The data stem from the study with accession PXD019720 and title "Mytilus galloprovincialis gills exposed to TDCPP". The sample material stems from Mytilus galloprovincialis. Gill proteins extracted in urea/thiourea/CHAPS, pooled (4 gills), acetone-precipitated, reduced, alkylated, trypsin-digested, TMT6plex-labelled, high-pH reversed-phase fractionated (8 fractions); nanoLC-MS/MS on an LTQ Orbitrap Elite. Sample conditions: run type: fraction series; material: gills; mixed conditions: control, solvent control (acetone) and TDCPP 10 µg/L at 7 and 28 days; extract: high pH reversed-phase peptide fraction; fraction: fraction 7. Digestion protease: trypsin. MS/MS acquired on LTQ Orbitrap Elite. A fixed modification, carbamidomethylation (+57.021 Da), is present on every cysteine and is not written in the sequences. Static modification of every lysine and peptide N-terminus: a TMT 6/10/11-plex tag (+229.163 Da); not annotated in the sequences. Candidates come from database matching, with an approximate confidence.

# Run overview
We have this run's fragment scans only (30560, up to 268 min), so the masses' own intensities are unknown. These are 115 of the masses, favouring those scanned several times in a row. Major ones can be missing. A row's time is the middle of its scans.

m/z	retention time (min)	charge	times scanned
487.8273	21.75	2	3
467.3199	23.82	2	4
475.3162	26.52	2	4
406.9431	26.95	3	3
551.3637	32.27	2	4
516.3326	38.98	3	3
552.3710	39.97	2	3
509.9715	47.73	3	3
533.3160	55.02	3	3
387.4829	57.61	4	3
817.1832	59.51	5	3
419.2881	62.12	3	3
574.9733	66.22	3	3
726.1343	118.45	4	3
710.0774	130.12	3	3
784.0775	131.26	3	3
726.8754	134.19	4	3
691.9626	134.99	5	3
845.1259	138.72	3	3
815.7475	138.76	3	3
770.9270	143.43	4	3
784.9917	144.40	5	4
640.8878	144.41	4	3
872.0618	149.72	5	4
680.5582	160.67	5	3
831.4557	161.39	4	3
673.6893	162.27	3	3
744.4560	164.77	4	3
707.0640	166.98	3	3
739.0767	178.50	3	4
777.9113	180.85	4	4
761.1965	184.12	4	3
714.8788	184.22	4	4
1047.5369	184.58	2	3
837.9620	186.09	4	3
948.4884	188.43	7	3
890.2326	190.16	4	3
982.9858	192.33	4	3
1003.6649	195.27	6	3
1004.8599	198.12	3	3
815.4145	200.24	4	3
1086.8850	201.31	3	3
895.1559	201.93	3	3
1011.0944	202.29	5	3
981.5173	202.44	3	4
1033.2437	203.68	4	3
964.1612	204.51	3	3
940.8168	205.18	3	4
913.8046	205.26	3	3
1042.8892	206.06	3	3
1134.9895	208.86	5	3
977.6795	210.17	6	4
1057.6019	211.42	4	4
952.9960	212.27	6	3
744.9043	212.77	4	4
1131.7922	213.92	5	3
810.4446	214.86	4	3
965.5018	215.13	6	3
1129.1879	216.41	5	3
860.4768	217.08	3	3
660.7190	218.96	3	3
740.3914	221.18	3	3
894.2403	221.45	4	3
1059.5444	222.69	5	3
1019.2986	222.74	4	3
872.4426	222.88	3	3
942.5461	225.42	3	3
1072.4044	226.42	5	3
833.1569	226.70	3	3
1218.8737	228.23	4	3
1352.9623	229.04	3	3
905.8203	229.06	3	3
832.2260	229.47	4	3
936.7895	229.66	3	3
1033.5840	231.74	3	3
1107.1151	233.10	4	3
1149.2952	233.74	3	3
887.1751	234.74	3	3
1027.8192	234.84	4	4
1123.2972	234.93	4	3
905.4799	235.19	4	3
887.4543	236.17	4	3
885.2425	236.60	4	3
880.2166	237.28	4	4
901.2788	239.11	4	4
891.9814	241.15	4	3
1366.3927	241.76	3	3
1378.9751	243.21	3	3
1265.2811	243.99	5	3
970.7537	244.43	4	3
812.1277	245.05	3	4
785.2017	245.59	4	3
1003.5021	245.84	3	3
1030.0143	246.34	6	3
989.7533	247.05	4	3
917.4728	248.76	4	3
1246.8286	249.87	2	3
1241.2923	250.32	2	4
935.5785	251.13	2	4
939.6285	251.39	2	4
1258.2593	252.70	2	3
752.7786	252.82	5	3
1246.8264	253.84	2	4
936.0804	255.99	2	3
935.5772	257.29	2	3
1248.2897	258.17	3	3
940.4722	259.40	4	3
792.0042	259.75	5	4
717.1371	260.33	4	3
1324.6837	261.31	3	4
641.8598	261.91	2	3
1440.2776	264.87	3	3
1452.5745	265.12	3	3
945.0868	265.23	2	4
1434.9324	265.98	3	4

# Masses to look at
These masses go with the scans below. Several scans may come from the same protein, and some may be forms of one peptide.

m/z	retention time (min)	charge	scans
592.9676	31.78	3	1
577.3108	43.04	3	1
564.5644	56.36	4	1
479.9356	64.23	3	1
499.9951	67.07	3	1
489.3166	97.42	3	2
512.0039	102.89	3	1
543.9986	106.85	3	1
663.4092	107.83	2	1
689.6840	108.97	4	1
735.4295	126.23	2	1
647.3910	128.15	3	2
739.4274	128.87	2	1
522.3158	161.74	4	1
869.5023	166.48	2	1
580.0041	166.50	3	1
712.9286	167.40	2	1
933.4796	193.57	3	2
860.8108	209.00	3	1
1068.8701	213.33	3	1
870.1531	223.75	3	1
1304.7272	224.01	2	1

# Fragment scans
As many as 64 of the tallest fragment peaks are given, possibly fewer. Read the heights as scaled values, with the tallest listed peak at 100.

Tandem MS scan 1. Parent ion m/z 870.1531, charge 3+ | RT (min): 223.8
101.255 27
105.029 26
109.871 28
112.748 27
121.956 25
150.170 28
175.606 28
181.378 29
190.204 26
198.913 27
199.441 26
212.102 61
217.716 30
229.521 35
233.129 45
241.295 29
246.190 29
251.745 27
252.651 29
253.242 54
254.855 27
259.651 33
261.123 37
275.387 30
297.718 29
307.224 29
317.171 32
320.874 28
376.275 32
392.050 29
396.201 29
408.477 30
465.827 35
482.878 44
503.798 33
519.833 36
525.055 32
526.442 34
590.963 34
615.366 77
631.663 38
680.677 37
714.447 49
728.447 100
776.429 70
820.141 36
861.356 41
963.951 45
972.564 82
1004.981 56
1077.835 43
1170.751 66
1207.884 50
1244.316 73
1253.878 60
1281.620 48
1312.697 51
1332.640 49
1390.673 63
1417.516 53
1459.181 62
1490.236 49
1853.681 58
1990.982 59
Ion assignments: [(376.28, "y1"), (615.37, "b4"), (728.45, "b5"), (776.43, "y5"), (972.56, "b7"), (1312.70, "y9")]
Best hit: NTLGLPFPNLPYYIDGDIK, 90%
From: glutathione transferase (MGAL_10B052408, A0A8B6CC47)

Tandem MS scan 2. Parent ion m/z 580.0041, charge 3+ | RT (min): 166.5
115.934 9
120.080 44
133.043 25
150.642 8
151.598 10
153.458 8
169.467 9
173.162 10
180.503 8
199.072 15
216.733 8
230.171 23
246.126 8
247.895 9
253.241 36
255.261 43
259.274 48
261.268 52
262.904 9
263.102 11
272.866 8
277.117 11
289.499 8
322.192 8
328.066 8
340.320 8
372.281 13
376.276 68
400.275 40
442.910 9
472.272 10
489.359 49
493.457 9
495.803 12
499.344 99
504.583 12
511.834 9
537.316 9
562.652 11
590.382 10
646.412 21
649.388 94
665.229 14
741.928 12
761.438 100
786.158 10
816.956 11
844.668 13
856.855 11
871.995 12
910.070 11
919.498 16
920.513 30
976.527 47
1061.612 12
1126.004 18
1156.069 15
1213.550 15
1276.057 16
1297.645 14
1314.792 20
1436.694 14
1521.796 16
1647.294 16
Ion assignments: [(120.08, "imm(F)"), (133.04, "imm(C(cam))"), (230.17, "whole tag"), (263.10, "FD internal"), (372.28, "a2"), (376.28, "y1"), (400.28, "b2"), (489.36, "y2"), (499.34, "b3"), (646.41, "b4"), (649.39, "y3"), (761.44, "b5"), (976.53, "b8")]
Best hit: GIVFDTGGLCIK, 99%
From: Probable aminopeptidase NPEPL1 (MGAL_10B055166, A0A8B6E1B2)

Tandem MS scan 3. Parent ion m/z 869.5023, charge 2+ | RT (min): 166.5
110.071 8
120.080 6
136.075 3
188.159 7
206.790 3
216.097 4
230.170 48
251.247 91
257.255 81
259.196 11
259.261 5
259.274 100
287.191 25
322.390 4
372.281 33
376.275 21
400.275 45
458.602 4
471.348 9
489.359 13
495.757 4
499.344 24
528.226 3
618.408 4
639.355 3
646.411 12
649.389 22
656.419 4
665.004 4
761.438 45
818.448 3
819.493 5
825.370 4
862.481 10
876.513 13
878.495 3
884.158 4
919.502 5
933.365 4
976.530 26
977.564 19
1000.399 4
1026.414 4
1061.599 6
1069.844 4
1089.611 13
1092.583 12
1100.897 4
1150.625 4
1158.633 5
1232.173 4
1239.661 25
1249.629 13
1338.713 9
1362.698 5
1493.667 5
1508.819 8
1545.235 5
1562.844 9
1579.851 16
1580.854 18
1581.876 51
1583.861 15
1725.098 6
The same neutral mass as scan 2, in a different charge state and at about the same time. The peaks in common include that scan's b2, b3, b4, b5, b8, y1, y2 and y3.
Ion assignments: [(120.08, "imm(F)"), (216.10, "TGG internal"), (230.17, "whole tag"), (259.20, "a1"), (287.19, "b1"), (372.28, "a2"), (376.28, "y1"), (400.28, "b2"), (471.35, "a3"), (489.36, "y2"), (499.34, "b3"), (646.41, "b4"), (649.39, "y3"), (761.44, "b5"), (819.49, "y5"), (862.48, "b6"), (876.51, "y6"), (919.50, "b7"), (976.53, "b8"), (977.56, "y7"), (1089.61, "b9"), (1092.58, "y8"), (1239.66, "y9")]
Best hit: GIVFDTGGLCIK, 99%
From: Probable aminopeptidase NPEPL1 (MGAL_10B055166, A0A8B6E1B2)

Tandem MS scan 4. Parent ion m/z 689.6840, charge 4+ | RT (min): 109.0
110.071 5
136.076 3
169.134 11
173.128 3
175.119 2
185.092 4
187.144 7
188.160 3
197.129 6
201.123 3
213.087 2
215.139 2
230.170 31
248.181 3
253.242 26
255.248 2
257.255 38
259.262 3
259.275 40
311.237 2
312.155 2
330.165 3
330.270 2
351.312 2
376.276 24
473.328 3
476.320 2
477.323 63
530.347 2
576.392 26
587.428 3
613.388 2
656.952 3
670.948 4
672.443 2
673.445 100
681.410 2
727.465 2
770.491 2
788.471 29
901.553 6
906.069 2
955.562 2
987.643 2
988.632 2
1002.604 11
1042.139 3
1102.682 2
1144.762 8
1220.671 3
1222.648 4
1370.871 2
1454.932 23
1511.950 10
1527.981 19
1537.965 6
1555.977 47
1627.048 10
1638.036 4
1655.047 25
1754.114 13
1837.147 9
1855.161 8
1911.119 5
Ion assignments: [(169.13, "PV-CO internal"), (173.13, "TV-CO internal"), (185.09, "DP-CO internal"), (187.14, "TI-CO internal"), (197.13, "PV internal"), (201.12, "TV internal"), (213.09, "DP internal"), (215.14, "TI internal"), (230.17, "whole tag"), (312.16, "DPV internal"), (330.17, "TID internal"), (376.28, "y1"), (477.32, "y2"), (576.39, "y3"), (587.43, "b1"), (670.95, "b6^2"), (673.45, "y4"), (788.47, "y5"), (901.55, "y6"), (1002.60, "y7"), (1042.14, "b13^2"), (1144.76, "b4"), (1454.93, "b7"), (1527.98, "a8"), (1537.97, "b8-H2O"), (1555.98, "b8"), (1627.05, "a9"), (1655.05, "b9"), (1754.11, "b10"), (1837.15, "b11-H2O"), (1855.16, "b11")]
Best hit: KAKEPVNTVVTIDPVTK, 99%
From: Peptidase S9 prolyl oligopeptidase catalytic domain-containing protein (MGAL_10B015436, A0A8B6CZV8)

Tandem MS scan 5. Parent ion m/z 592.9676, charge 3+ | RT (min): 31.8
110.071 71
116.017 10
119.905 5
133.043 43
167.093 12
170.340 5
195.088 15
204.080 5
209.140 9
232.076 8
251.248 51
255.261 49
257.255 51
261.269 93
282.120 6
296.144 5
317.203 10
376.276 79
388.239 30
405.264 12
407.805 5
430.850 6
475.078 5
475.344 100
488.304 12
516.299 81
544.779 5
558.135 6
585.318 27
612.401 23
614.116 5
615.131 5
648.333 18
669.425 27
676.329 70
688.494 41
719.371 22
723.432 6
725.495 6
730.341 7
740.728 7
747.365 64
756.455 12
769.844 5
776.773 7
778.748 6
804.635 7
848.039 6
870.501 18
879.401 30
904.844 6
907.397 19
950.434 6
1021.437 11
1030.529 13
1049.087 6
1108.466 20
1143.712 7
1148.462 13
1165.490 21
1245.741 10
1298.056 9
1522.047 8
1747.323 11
Ion assignments: [(110.07, "imm(H)"), (133.04, "imm(C(cam))"), (167.09, "GH-CO internal"), (195.09, "GH internal"), (204.08, "CA-CO internal"), (232.08, "CA internal"), (282.12, "SGH internal"), (317.20, "b1"), (376.28, "y1"), (388.24, "b2"), (475.34, "y2"), (488.30, "a3"), (516.30, "b3"), (612.40, "y3"), (648.33, "a4"), (669.43, "y4"), (676.33, "b4"), (719.37, "a5"), (730.34, "b5-NH3"), (747.37, "b5"), (756.46, "y5"), (870.50, "y6"), (879.40, "a6"), (907.40, "b6"), (1021.44, "b7"), (1030.53, "y7"), (1108.47, "b8"), (1148.46, "b9-NH3"), (1165.49, "b9")]
Best hit: SAQCACNSGHVK, 99%
From: Bactericidal permeability increasing protein (H9AXN1)

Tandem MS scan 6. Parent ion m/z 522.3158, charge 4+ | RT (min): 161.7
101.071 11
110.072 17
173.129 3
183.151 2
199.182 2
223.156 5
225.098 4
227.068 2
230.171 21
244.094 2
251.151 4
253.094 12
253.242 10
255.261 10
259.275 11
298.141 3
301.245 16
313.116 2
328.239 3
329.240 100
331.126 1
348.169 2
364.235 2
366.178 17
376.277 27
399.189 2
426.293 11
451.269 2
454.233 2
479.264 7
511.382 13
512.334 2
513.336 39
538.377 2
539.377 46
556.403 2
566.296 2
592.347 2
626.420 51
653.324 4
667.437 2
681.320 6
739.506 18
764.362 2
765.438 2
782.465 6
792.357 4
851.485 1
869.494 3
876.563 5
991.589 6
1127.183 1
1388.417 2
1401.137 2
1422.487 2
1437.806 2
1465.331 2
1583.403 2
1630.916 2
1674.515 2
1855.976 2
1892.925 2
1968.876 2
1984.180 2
Ion assignments: [(101.07, "imm(Q)"), (110.07, "imm(H)"), (223.16, "HI-CO internal"), (225.10, "DH-CO internal"), (230.17, "whole tag"), (244.09, "QD internal"), (251.15, "HI internal"), (253.09, "DH internal"), (301.25, "a1"), (313.12, "QDS-H2O internal"), (329.24, "b1"), (331.13, "QDS internal"), (364.24, "HIL internal"), (366.18, "LDH internal"), (376.28, "y1"), (426.29, "b2"), (454.23, "PLQD internal"), (479.26, "LLDH internal"), (511.38, "a3"), (513.34, "y2"), (539.38, "b3"), (626.42, "y3"), (667.44, "b4"), (739.51, "y4"), (765.44, "b5-NH3"), (782.47, "b5"), (851.49, "b6-H2O"), (869.49, "b6"), (876.56, "y5"), (991.59, "y6")]
Best hit: VPLQDSLLDHILHK, 99%
From: DUF5580 domain-containing protein (MGAL_10B053419, A0A8B6D7Z3)

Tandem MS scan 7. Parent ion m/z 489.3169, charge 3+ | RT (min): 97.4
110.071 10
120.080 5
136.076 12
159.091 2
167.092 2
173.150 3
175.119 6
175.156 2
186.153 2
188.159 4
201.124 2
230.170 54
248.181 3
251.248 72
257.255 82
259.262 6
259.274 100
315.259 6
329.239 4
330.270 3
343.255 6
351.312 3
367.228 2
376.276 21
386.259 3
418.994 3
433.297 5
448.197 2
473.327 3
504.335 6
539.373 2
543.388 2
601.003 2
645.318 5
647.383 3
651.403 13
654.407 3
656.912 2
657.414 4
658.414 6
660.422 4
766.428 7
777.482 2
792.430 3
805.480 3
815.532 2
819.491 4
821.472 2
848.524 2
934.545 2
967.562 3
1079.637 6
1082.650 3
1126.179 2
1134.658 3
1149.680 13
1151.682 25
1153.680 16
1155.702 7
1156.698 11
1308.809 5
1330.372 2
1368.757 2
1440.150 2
Ion assignments: [(120.08, "imm(F)"), (230.17, "whole tag"), (315.26, "a1"), (343.26, "b1"), (376.28, "y1"), (433.30, "y2"), (504.34, "y3"), (651.40, "y4"), (766.43, "y5"), (815.53, "b3")]
Best hit: LKDFAGK, 90%
From: Cilia- and flagella-associated protein 298 (MGAL_10B082327, A0A8B6FVT2)

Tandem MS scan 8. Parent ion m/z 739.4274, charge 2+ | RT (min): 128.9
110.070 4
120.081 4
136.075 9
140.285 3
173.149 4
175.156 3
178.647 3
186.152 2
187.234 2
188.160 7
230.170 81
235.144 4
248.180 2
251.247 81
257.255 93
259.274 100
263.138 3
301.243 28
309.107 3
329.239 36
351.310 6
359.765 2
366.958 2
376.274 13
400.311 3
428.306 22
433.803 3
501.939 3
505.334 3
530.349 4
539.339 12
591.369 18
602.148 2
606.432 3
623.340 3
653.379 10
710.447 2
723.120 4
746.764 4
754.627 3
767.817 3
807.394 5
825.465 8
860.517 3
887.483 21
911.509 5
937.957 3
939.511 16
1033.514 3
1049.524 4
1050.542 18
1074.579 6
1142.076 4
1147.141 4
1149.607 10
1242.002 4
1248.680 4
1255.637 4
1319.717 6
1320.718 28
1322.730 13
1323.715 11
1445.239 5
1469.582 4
Ion assignments: [(120.08, "imm(F)"), (136.08, "imm(Y)"), (230.17, "whole tag"), (301.24, "a1"), (329.24, "b1"), (376.27, "y1"), (400.31, "a2"), (428.31, "b2"), (539.34, "y2"), (591.37, "b3"), (653.38, "y3"), (825.47, "b5"), (887.48, "y5"), (939.51, "b6"), (1033.51, "y6-NH3"), (1050.54, "y6"), (1149.61, "y7")]
Best hit: VVYFSNYK, 99%
From: Peptidase S9 prolyl oligopeptidase catalytic domain-containing protein (MGAL_10B015436, A0A8B6CZV8)

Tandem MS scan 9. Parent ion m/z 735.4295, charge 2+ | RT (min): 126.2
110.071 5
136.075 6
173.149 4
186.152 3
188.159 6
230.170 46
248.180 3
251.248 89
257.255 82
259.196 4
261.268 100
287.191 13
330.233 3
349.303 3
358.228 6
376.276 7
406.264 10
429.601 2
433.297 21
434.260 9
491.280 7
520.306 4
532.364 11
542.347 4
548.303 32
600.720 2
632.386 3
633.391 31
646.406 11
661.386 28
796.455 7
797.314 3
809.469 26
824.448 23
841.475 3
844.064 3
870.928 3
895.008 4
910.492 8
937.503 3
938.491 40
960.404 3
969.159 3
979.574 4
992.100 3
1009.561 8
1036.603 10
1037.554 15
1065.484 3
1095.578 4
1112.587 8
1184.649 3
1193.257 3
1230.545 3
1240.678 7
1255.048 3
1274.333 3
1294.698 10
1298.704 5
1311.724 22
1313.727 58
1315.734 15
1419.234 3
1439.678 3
Ion assignments: [(136.08, "imm(Y)"), (230.17, "whole tag"), (259.20, "a1"), (287.19, "b1"), (376.28, "y1"), (406.26, "a2"), (433.30, "y2"), (434.26, "b2"), (491.28, "b3"), (520.31, "a4"), (532.36, "y3"), (548.30, "b4"), (633.39, "a5"), (646.41, "y4"), (661.39, "b5"), (796.46, "a6"), (809.47, "y5"), (824.45, "b6"), (910.49, "a7"), (938.49, "b7"), (979.57, "y7"), (1009.56, "a8"), (1036.60, "y8"), (1037.55, "b8")]
Best hit: GFGGIYNVGK, 99%
From: Probable aminopeptidase NPEPL1 (MGAL_10B055166, A0A8B6E1B2)

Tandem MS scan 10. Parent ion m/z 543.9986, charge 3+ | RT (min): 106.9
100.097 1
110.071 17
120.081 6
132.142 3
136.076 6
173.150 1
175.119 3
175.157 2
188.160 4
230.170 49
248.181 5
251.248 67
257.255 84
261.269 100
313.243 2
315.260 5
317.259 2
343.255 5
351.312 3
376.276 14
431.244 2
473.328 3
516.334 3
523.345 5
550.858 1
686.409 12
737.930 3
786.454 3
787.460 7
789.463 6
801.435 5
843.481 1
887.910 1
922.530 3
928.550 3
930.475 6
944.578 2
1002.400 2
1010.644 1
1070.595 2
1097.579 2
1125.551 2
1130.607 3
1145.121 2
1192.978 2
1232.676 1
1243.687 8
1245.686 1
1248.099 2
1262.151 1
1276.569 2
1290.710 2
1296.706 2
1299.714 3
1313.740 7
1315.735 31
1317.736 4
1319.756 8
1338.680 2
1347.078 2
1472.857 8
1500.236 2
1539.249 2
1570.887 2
Ion assignments: [(120.08, "imm(F)"), (136.08, "imm(Y)"), (230.17, "whole tag"), (315.26, "a1"), (343.26, "b1"), (376.28, "y1"), (523.35, "y2"), (686.41, "y3"), (801.44, "y4"), (930.48, "y5"), (944.58, "b4")]
Best hit: LKEDYFK, 90%
From: glutathione transferase (MGAL_10B052408, A0A8B6CC47)

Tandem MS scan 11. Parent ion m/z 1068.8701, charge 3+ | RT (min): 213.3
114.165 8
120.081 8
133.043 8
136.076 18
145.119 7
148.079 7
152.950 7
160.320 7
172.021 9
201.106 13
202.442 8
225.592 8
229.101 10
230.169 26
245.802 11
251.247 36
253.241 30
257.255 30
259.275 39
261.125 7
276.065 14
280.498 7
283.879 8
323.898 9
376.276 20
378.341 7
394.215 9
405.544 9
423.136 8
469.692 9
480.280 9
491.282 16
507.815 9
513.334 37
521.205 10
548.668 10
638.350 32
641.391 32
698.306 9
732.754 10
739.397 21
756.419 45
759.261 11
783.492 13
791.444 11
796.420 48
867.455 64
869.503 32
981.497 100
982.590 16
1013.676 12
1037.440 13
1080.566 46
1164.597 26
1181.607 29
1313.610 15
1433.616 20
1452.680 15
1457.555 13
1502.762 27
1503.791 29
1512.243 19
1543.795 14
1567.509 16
Ion assignments: [(120.08, "imm(F)"), (133.04, "imm(C(cam))"), (136.08, "imm(Y)"), (201.11, "PM-CO internal"), (229.10, "PM internal"), (230.17, "whole tag"), (276.07, "CD internal"), (376.28, "y1"), (423.14, "CDF internal"), (491.28, "b2"), (513.33, "y2"), (521.21, "PMYE internal"), (638.35, "b3"), (641.39, "y3"), (739.40, "b4"), (756.42, "y4"), (796.42, "b5"), (867.46, "b6"), (869.50, "y5"), (981.50, "b7"), (982.59, "y6"), (1080.57, "b8"), (1164.60, "b9-NH3"), (1181.61, "b9")]
Best hit: NFFTGANVTVCDFPMYELLDQHK, 99%
From: glutathione transferase (MGAL_10B052408, A0A8B6CC47)

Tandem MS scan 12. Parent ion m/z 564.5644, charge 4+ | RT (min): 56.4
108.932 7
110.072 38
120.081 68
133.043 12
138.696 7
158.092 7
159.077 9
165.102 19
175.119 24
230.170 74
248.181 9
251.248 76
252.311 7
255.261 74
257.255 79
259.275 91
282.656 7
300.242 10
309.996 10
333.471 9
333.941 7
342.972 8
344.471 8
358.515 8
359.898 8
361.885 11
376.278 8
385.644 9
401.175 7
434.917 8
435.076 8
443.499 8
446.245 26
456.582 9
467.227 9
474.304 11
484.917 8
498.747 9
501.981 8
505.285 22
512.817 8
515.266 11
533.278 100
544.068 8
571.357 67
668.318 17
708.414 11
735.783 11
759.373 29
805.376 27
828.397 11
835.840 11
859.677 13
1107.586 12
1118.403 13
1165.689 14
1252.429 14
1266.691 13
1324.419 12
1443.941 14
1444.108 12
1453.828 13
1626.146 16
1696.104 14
Ion assignments: [(110.07, "imm(H)"), (158.09, "y1-NH3"), (175.12, "y1"), (230.17, "whole tag"), (446.25, "b2"), (474.30, "y4"), (505.29, "a3"), (515.27, "b3-H2O"), (533.28, "b3"), (571.36, "y5"), (708.41, "y6"), (759.37, "b5"), (828.40, "b6-H2O")]
Best hit: ESSPESSSGIKHPVTVR, 90%
From: L-2-hydroxyglutarate dehydrogenase, mitochondrial (MGAL_10B056556, A0A8B6CIF1)

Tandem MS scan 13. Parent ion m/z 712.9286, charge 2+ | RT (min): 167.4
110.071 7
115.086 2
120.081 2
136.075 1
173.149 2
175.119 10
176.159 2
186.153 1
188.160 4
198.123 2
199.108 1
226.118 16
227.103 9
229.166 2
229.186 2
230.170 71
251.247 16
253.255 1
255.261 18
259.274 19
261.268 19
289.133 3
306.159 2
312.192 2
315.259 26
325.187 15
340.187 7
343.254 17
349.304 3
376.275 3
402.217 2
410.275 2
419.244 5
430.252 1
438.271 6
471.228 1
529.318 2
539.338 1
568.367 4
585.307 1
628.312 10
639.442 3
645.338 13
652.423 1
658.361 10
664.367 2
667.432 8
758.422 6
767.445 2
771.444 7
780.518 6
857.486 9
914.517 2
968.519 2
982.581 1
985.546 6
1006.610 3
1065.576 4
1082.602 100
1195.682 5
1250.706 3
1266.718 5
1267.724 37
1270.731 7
Ion assignments: [(175.12, "y1"), (198.12, "PQ-CO internal"), (199.11, "PE-CO internal"), (226.12, "PQ internal"), (227.10, "PE internal"), (230.17, "whole tag"), (289.13, "y2-NH3"), (306.16, "y2"), (315.26, "a1"), (325.19, "PQV internal"), (340.19, "LPE internal"), (343.25, "b1"), (402.22, "y3-NH3"), (419.24, "y3"), (438.27, "PQVL internal"), (471.23, "PEIM internal"), (568.37, "b3"), (628.31, "y5-NH3"), (639.44, "a4"), (645.34, "y5"), (664.37, "PQVLPE internal"), (667.43, "b4"), (758.42, "y6"), (780.52, "b5"), (857.49, "y7"), (968.52, "y8-NH3"), (985.55, "y8"), (1006.61, "b7"), (1065.58, "y9-NH3"), (1082.60, "y9")]
Best hit: IPQVLPEIMR, 99%
From: Uncharacterized protein (MGAL_10B060904, A0A8B6ECQ5)

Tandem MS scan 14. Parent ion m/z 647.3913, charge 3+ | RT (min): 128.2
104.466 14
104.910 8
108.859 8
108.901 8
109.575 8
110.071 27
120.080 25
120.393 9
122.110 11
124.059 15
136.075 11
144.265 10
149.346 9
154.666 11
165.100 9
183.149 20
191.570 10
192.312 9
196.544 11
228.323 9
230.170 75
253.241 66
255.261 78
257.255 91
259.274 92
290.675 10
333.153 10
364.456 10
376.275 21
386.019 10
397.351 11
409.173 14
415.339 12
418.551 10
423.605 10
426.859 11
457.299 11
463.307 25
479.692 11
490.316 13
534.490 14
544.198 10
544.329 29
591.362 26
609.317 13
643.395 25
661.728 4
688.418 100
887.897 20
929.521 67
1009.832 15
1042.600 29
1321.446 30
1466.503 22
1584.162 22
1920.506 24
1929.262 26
Ion assignments: [(230.17, "whole tag"), (376.28, "y1"), (457.30, "b2"), (463.31, "y2"), (544.33, "b3"), (591.36, "y3"), (643.40, "b4"), (688.42, "y4"), (929.52, "b7"), (1042.60, "b8")]
Best hit: VQSVQTGLPIPQSK, 99%
From: DUF5580 domain-containing protein (MGAL_10B053419, A0A8B6D7Z3)

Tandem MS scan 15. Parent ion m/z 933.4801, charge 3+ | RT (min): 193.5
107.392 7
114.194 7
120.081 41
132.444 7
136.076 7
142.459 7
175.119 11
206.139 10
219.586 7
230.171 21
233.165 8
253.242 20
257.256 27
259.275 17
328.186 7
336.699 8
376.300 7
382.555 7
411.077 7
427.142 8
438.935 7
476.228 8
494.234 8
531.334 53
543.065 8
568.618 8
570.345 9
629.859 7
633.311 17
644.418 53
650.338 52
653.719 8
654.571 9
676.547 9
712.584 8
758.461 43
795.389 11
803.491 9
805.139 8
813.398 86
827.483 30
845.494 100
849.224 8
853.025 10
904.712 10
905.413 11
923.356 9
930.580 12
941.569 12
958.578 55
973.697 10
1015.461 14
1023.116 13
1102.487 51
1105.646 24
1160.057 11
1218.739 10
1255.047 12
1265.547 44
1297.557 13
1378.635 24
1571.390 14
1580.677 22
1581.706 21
Ion assignments: [(120.08, "imm(F)"), (136.08, "imm(Y)"), (175.12, "y1"), (230.17, "whole tag"), (476.23, "PGPSH internal"), (531.33, "b3"), (633.31, "y6-NH3"), (644.42, "b4"), (650.34, "y6"), (758.46, "b5"), (795.39, "y7-H2O"), (813.40, "y7"), (827.48, "b6-H2O"), (845.49, "b6"), (930.58, "a7"), (958.58, "b7"), (1015.46, "y9"), (1102.49, "y10"), (1105.65, "b8"), (1218.74, "b9"), (1265.55, "y11"), (1378.64, "y12")]
Best hit: STLINSLFLSDLYSSDYPGPSHR, 99%
From: Septin 7 (MGAL_10B012631, A0A8B6EAT0)

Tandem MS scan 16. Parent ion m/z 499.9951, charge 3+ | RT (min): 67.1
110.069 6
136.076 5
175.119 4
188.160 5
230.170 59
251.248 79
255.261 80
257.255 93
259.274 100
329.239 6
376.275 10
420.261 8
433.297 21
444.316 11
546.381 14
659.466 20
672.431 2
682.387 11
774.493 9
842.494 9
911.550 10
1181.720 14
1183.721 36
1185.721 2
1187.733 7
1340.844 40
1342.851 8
Ion assignments: [(110.07, "imm(H)"), (230.17, "whole tag"), (376.28, "y1"), (420.26, "b3^2"), (433.30, "y2"), (546.38, "y3"), (659.47, "y4"), (774.49, "y5"), (911.55, "y6")]
Best hit: KHDLLGK, 90%
From: glutathione transferase (MGAL_10B052408, A0A8B6CC47)

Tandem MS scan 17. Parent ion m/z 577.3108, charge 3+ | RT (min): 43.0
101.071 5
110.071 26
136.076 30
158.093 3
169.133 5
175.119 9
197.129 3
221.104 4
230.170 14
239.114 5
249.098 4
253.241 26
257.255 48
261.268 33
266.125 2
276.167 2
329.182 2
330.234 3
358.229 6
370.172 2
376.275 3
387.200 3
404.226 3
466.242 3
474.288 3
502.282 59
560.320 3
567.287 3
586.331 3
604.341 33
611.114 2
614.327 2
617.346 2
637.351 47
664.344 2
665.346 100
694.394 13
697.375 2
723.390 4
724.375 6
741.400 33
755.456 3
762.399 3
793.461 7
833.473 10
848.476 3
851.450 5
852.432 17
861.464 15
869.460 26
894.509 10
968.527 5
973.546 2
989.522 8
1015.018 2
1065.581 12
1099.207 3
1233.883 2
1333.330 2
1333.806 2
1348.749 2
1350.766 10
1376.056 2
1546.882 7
Ion assignments: [(101.07, "imm(Q)"), (110.07, "imm(H)"), (136.08, "imm(Y)"), (158.09, "y1-NH3"), (169.13, "PV-CO internal"), (175.12, "y1"), (197.13, "PV internal"), (221.10, "HT-H2O internal"), (230.17, "whole tag"), (239.11, "HT internal"), (266.13, "QH internal"), (276.17, "y2"), (329.18, "TVQ internal"), (330.23, "a1"), (358.23, "b1"), (387.20, "y3-NH3"), (404.23, "y3"), (466.24, "VQHT internal"), (474.29, "a3"), (502.28, "b3"), (586.33, "y5-H2O"), (604.34, "y5"), (637.35, "a4"), (665.35, "b4"), (723.39, "y6-H2O"), (724.38, "y6-NH3"), (741.40, "y6"), (762.40, "b5"), (833.47, "a6"), (851.45, "y7-H2O"), (852.43, "y7-NH3"), (861.46, "b6"), (869.46, "y7"), (968.53, "y8"), (989.52, "b7"), (1065.58, "y9")]
Best hit: QSGYPVQHTVQTR, 99%
From: Uncharacterized protein (MGAL_10B060904, A0A8B6ECQ5)

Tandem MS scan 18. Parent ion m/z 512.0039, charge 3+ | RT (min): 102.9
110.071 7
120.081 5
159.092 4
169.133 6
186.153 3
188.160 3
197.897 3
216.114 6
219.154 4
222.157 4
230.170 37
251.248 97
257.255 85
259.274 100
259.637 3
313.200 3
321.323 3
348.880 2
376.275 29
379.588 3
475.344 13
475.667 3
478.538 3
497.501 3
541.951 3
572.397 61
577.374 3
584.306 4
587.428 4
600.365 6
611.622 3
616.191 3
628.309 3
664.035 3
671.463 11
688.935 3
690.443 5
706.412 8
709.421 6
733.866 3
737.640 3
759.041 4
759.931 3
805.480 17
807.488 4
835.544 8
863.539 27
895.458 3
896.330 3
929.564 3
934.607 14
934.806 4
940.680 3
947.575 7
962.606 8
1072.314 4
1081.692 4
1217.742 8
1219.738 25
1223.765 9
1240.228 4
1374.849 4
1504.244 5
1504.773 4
Ion assignments: [(120.08, "imm(F)"), (230.17, "whole tag"), (376.28, "y1"), (475.34, "y2"), (572.40, "y3"), (587.43, "b1"), (671.46, "y4"), (835.54, "a3"), (863.54, "b3"), (929.56, "y6-H2O"), (934.61, "a4"), (947.58, "y6"), (962.61, "b4")]
Best hit: KFEVPVK, 99%
From: Uncharacterized protein (MGAL_10B060904, A0A8B6ECQ5)

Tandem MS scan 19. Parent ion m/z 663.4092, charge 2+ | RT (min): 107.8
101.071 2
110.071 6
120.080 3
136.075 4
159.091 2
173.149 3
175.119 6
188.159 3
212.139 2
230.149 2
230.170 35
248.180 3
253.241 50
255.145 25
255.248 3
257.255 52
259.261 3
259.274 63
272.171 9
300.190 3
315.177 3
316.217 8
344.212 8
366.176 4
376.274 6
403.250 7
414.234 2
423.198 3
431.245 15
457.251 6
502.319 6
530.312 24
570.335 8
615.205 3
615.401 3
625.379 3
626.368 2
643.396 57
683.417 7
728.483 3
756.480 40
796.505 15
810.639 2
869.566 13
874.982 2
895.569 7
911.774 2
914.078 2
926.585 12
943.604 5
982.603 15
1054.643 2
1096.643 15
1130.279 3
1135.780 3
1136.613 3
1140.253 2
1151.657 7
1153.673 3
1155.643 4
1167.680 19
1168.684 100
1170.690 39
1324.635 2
Ion assignments: [(101.07, "imm(Q)"), (175.12, "y1"), (230.17, "whole tag"), (255.15, "y2-NH3"), (272.17, "y2"), (300.19, "SVL internal"), (316.22, "a1"), (344.21, "b1"), (403.25, "a2"), (431.25, "b2"), (457.25, "y4"), (502.32, "a3"), (530.31, "b3"), (570.34, "y5"), (615.40, "a4"), (626.37, "b4-NH3"), (643.40, "b4"), (683.42, "y6"), (728.48, "a5"), (756.48, "b5"), (796.51, "y7"), (869.57, "b6"), (895.57, "y8"), (926.59, "b7"), (982.60, "y9"), (1054.64, "b8")]
Best hit: NSVLIIGQPR, 99%
From: Probable aminopeptidase NPEPL1 (MGAL_10B055166, A0A8B6E1B2)

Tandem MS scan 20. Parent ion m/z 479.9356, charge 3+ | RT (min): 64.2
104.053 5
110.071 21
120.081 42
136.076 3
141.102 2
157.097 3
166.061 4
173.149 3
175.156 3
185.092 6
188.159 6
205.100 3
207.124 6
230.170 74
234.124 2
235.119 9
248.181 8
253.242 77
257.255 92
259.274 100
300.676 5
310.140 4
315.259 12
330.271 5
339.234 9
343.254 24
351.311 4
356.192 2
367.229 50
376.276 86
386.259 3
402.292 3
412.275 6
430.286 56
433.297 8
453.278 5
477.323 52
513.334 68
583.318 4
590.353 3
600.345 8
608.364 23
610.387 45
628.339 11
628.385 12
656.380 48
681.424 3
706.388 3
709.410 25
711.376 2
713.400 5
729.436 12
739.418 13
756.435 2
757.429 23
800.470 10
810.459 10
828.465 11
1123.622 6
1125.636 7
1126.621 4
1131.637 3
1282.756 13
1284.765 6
Ion assignments: [(104.05, "imm(M)"), (110.07, "imm(H)"), (120.08, "imm(F)"), (230.17, "whole tag"), (339.23, "a1"), (356.19, "b4-H2O^2"), (367.23, "b1"), (376.28, "y1"), (453.28, "a2"), (477.32, "y2"), (590.35, "y3-H2O"), (600.35, "a3"), (608.36, "y3"), (628.34, "b3"), (709.41, "y4"), (711.38, "b4-H2O"), (810.46, "y5")]
Best hit: HNFTTMTK, 99%
From: Calcium binding protein 39 (MGAL_10B079328, A0A8B6E768)

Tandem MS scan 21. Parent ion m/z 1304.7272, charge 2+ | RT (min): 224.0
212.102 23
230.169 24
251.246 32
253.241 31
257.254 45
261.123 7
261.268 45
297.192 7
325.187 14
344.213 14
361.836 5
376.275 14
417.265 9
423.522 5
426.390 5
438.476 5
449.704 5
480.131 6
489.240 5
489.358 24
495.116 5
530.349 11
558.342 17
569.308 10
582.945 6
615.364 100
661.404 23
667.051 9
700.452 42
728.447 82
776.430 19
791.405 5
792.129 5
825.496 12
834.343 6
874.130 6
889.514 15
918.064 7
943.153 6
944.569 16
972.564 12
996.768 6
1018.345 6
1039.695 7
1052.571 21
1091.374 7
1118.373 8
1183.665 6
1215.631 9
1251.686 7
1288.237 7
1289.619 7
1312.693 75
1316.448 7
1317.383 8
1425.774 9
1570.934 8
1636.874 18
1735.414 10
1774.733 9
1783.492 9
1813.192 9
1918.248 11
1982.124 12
Same neutral mass as scan 1, at another charge and at about the same time. Shared peaks include that scan's b4, b5, b7, y1, y5 and y9.
Ion assignments: [(212.10, "PN internal"), (230.17, "whole tag"), (261.12, "PY internal"), (325.19, "PNL internal"), (344.21, "b1"), (376.28, "y1"), (417.27, "a2"), (489.36, "y2"), (530.35, "a3"), (558.34, "b3"), (569.31, "PFPNL internal"), (615.36, "b4"), (661.40, "y4"), (700.45, "a5"), (728.45, "b5"), (776.43, "y5"), (825.50, "b6"), (889.51, "y6"), (944.57, "a7"), (972.56, "b7"), (1052.57, "y7"), (1183.67, "b9"), (1215.63, "y8"), (1312.69, "y9"), (1425.77, "y10"), (1636.87, "y12")]
Best hit: NTLGLPFPNLPYYIDGDIK, 99%
From: glutathione transferase (MGAL_10B052408, A0A8B6CC47)

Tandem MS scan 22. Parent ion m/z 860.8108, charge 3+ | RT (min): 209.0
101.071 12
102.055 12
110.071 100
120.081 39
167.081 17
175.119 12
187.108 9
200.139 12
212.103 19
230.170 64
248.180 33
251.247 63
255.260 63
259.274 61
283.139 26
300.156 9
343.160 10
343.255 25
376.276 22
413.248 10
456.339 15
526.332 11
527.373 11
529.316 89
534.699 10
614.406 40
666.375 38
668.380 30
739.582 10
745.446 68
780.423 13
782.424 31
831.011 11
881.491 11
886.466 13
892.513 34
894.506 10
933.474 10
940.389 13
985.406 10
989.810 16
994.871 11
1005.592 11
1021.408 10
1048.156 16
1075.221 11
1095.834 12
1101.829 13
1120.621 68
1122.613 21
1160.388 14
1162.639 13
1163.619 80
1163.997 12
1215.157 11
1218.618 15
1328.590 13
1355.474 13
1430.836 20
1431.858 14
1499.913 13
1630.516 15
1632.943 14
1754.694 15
Ion assignments: [(101.07, "imm(Q)"), (102.06, "imm(E)"), (120.08, "imm(F)"), (230.17, "whole tag"), (283.14, "PGQ internal"), (343.26, "b1"), (376.28, "y1"), (456.34, "b2"), (527.37, "b3"), (614.41, "b4"), (668.38, "y3"), (745.45, "b5"), (782.42, "y4"), (881.49, "y5"), (892.51, "b6"), (1005.59, "b7"), (1120.62, "b8"), (1163.62, "y8")]
Best hit: LIASMFIDPSIPGQVNYEK, 99%
From: DUF5580 domain-containing protein (MGAL_10B053419, A0A8B6D7Z3)

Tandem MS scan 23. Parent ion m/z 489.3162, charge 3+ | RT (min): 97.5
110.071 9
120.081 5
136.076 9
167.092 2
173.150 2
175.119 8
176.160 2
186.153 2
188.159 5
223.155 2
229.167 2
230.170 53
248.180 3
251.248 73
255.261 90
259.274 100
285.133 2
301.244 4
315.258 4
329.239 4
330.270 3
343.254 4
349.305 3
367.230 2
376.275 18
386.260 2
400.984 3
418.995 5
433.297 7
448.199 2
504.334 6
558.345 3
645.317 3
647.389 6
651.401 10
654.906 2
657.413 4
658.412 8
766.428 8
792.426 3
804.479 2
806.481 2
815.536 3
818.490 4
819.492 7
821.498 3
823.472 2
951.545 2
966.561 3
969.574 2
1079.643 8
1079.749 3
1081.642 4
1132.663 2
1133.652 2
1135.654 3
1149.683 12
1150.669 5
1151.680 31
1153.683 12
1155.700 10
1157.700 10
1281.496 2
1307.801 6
The same precursor as scan 7 and at about the same time. Shared peaks include scan 7's b1, b3, y1, y2, y3, y4 and y5.
Ion assignments: [(120.08, "imm(F)"), (230.17, "whole tag"), (315.26, "a1"), (343.25, "b1"), (376.28, "y1"), (433.30, "y2"), (504.33, "y3"), (651.40, "y4"), (766.43, "y5"), (815.54, "b3")]
Best hit: LKDFAGK, 90%
From: Cilia- and flagella-associated protein 298 (MGAL_10B082327, A0A8B6FVT2)

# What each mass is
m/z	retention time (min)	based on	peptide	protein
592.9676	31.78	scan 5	SAQCACNSGHVK	Bactericidal permeability increasing protein (H9AXN1)
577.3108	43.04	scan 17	QSGYPVQHTVQTR	Uncharacterized protein (A0A8B6ECQ5)
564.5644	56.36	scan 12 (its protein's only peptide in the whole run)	ESSPESSSGIKHPVTVR	L-2-hydroxyglutarate dehydrogenase, mitochondrial (A0A8B6CIF1) (rests on one peptide)
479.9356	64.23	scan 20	HNFTTMTK	Calcium binding protein 39 (A0A8B6E768)
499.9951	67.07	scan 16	KHDLLGK	glutathione transferase (A0A8B6CC47)
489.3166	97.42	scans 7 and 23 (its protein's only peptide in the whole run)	LKDFAGK	Cilia- and flagella-associated protein 298 (A0A8B6FVT2) (rests on one peptide)
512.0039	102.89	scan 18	KFEVPVK	Uncharacterized protein (A0A8B6ECQ5)
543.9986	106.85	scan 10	LKEDYFK	glutathione transferase (A0A8B6CC47)
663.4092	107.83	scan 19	NSVLIIGQPR	Probable aminopeptidase NPEPL1 (A0A8B6E1B2)
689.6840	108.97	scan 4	KAKEPVNTVVTIDPVTK	Peptidase S9 prolyl oligopeptidase catalytic domain-containing protein (A0A8B6CZV8)
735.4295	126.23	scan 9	GFGGIYNVGK	Probable aminopeptidase NPEPL1 (A0A8B6E1B2)
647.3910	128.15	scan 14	VQSVQTGLPIPQSK	DUF5580 domain-containing protein (A0A8B6D7Z3)
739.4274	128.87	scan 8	VVYFSNYK	Peptidase S9 prolyl oligopeptidase catalytic domain-containing protein (A0A8B6CZV8)
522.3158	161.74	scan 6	VPLQDSLLDHILHK	DUF5580 domain-containing protein (A0A8B6D7Z3)
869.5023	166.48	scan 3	GIVFDTGGLCIK	Probable aminopeptidase NPEPL1 (A0A8B6E1B2)
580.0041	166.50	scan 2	GIVFDTGGLCIK	Probable aminopeptidase NPEPL1 (A0A8B6E1B2)
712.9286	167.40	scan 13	IPQVLPEIMR	Uncharacterized protein (A0A8B6ECQ5)
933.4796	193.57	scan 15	STLINSLFLSDLYSSDYPGPSHR	Septin 7 (A0A8B6EAT0)
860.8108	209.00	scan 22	LIASMFIDPSIPGQVNYEK	DUF5580 domain-containing protein (A0A8B6D7Z3)
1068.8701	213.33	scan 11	NFFTGANVTVCDFPMYELLDQHK	glutathione transferase (A0A8B6CC47)
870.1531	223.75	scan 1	NTLGLPFPNLPYYIDGDIK	glutathione transferase (A0A8B6CC47)
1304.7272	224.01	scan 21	NTLGLPFPNLPYYIDGDIK	glutathione transferase (A0A8B6CC47)

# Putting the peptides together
- Scans 1, 10, 11, 16 and 21: 4 peptides of glutathione transferase (MGAL_10B052408, A0A8B6CC47). These scans cover residues 50-68, 82-88, 122-128 and 145-167 of its 215 residues.
- Scans 2, 3, 9 and 19: 3 peptides of Probable aminopeptidase NPEPL1 (MGAL_10B055166, A0A8B6E1B2). These scans cover residues 51-60, 248-257 and 285-296 of its 547 residues.
- Scans 4 and 8: 2 peptides of Peptidase S9 prolyl oligopeptidase catalytic domain-containing protein (MGAL_10B015436, A0A8B6CZV8). These scans cover residues 126-133 and 185-201 of its 687 residues.
- Scans 6, 14 and 22: 3 peptides of DUF5580 domain-containing protein (MGAL_10B053419, A0A8B6D7Z3). These scans cover residues 349-367, 471-484 and 504-517 of its 724 residues.
- Scans 13, 17 and 18: 3 peptides of Uncharacterized protein (MGAL_10B060904, A0A8B6ECQ5). These scans cover residues 340-352, 455-464 and 543-549 of its 1080 residues.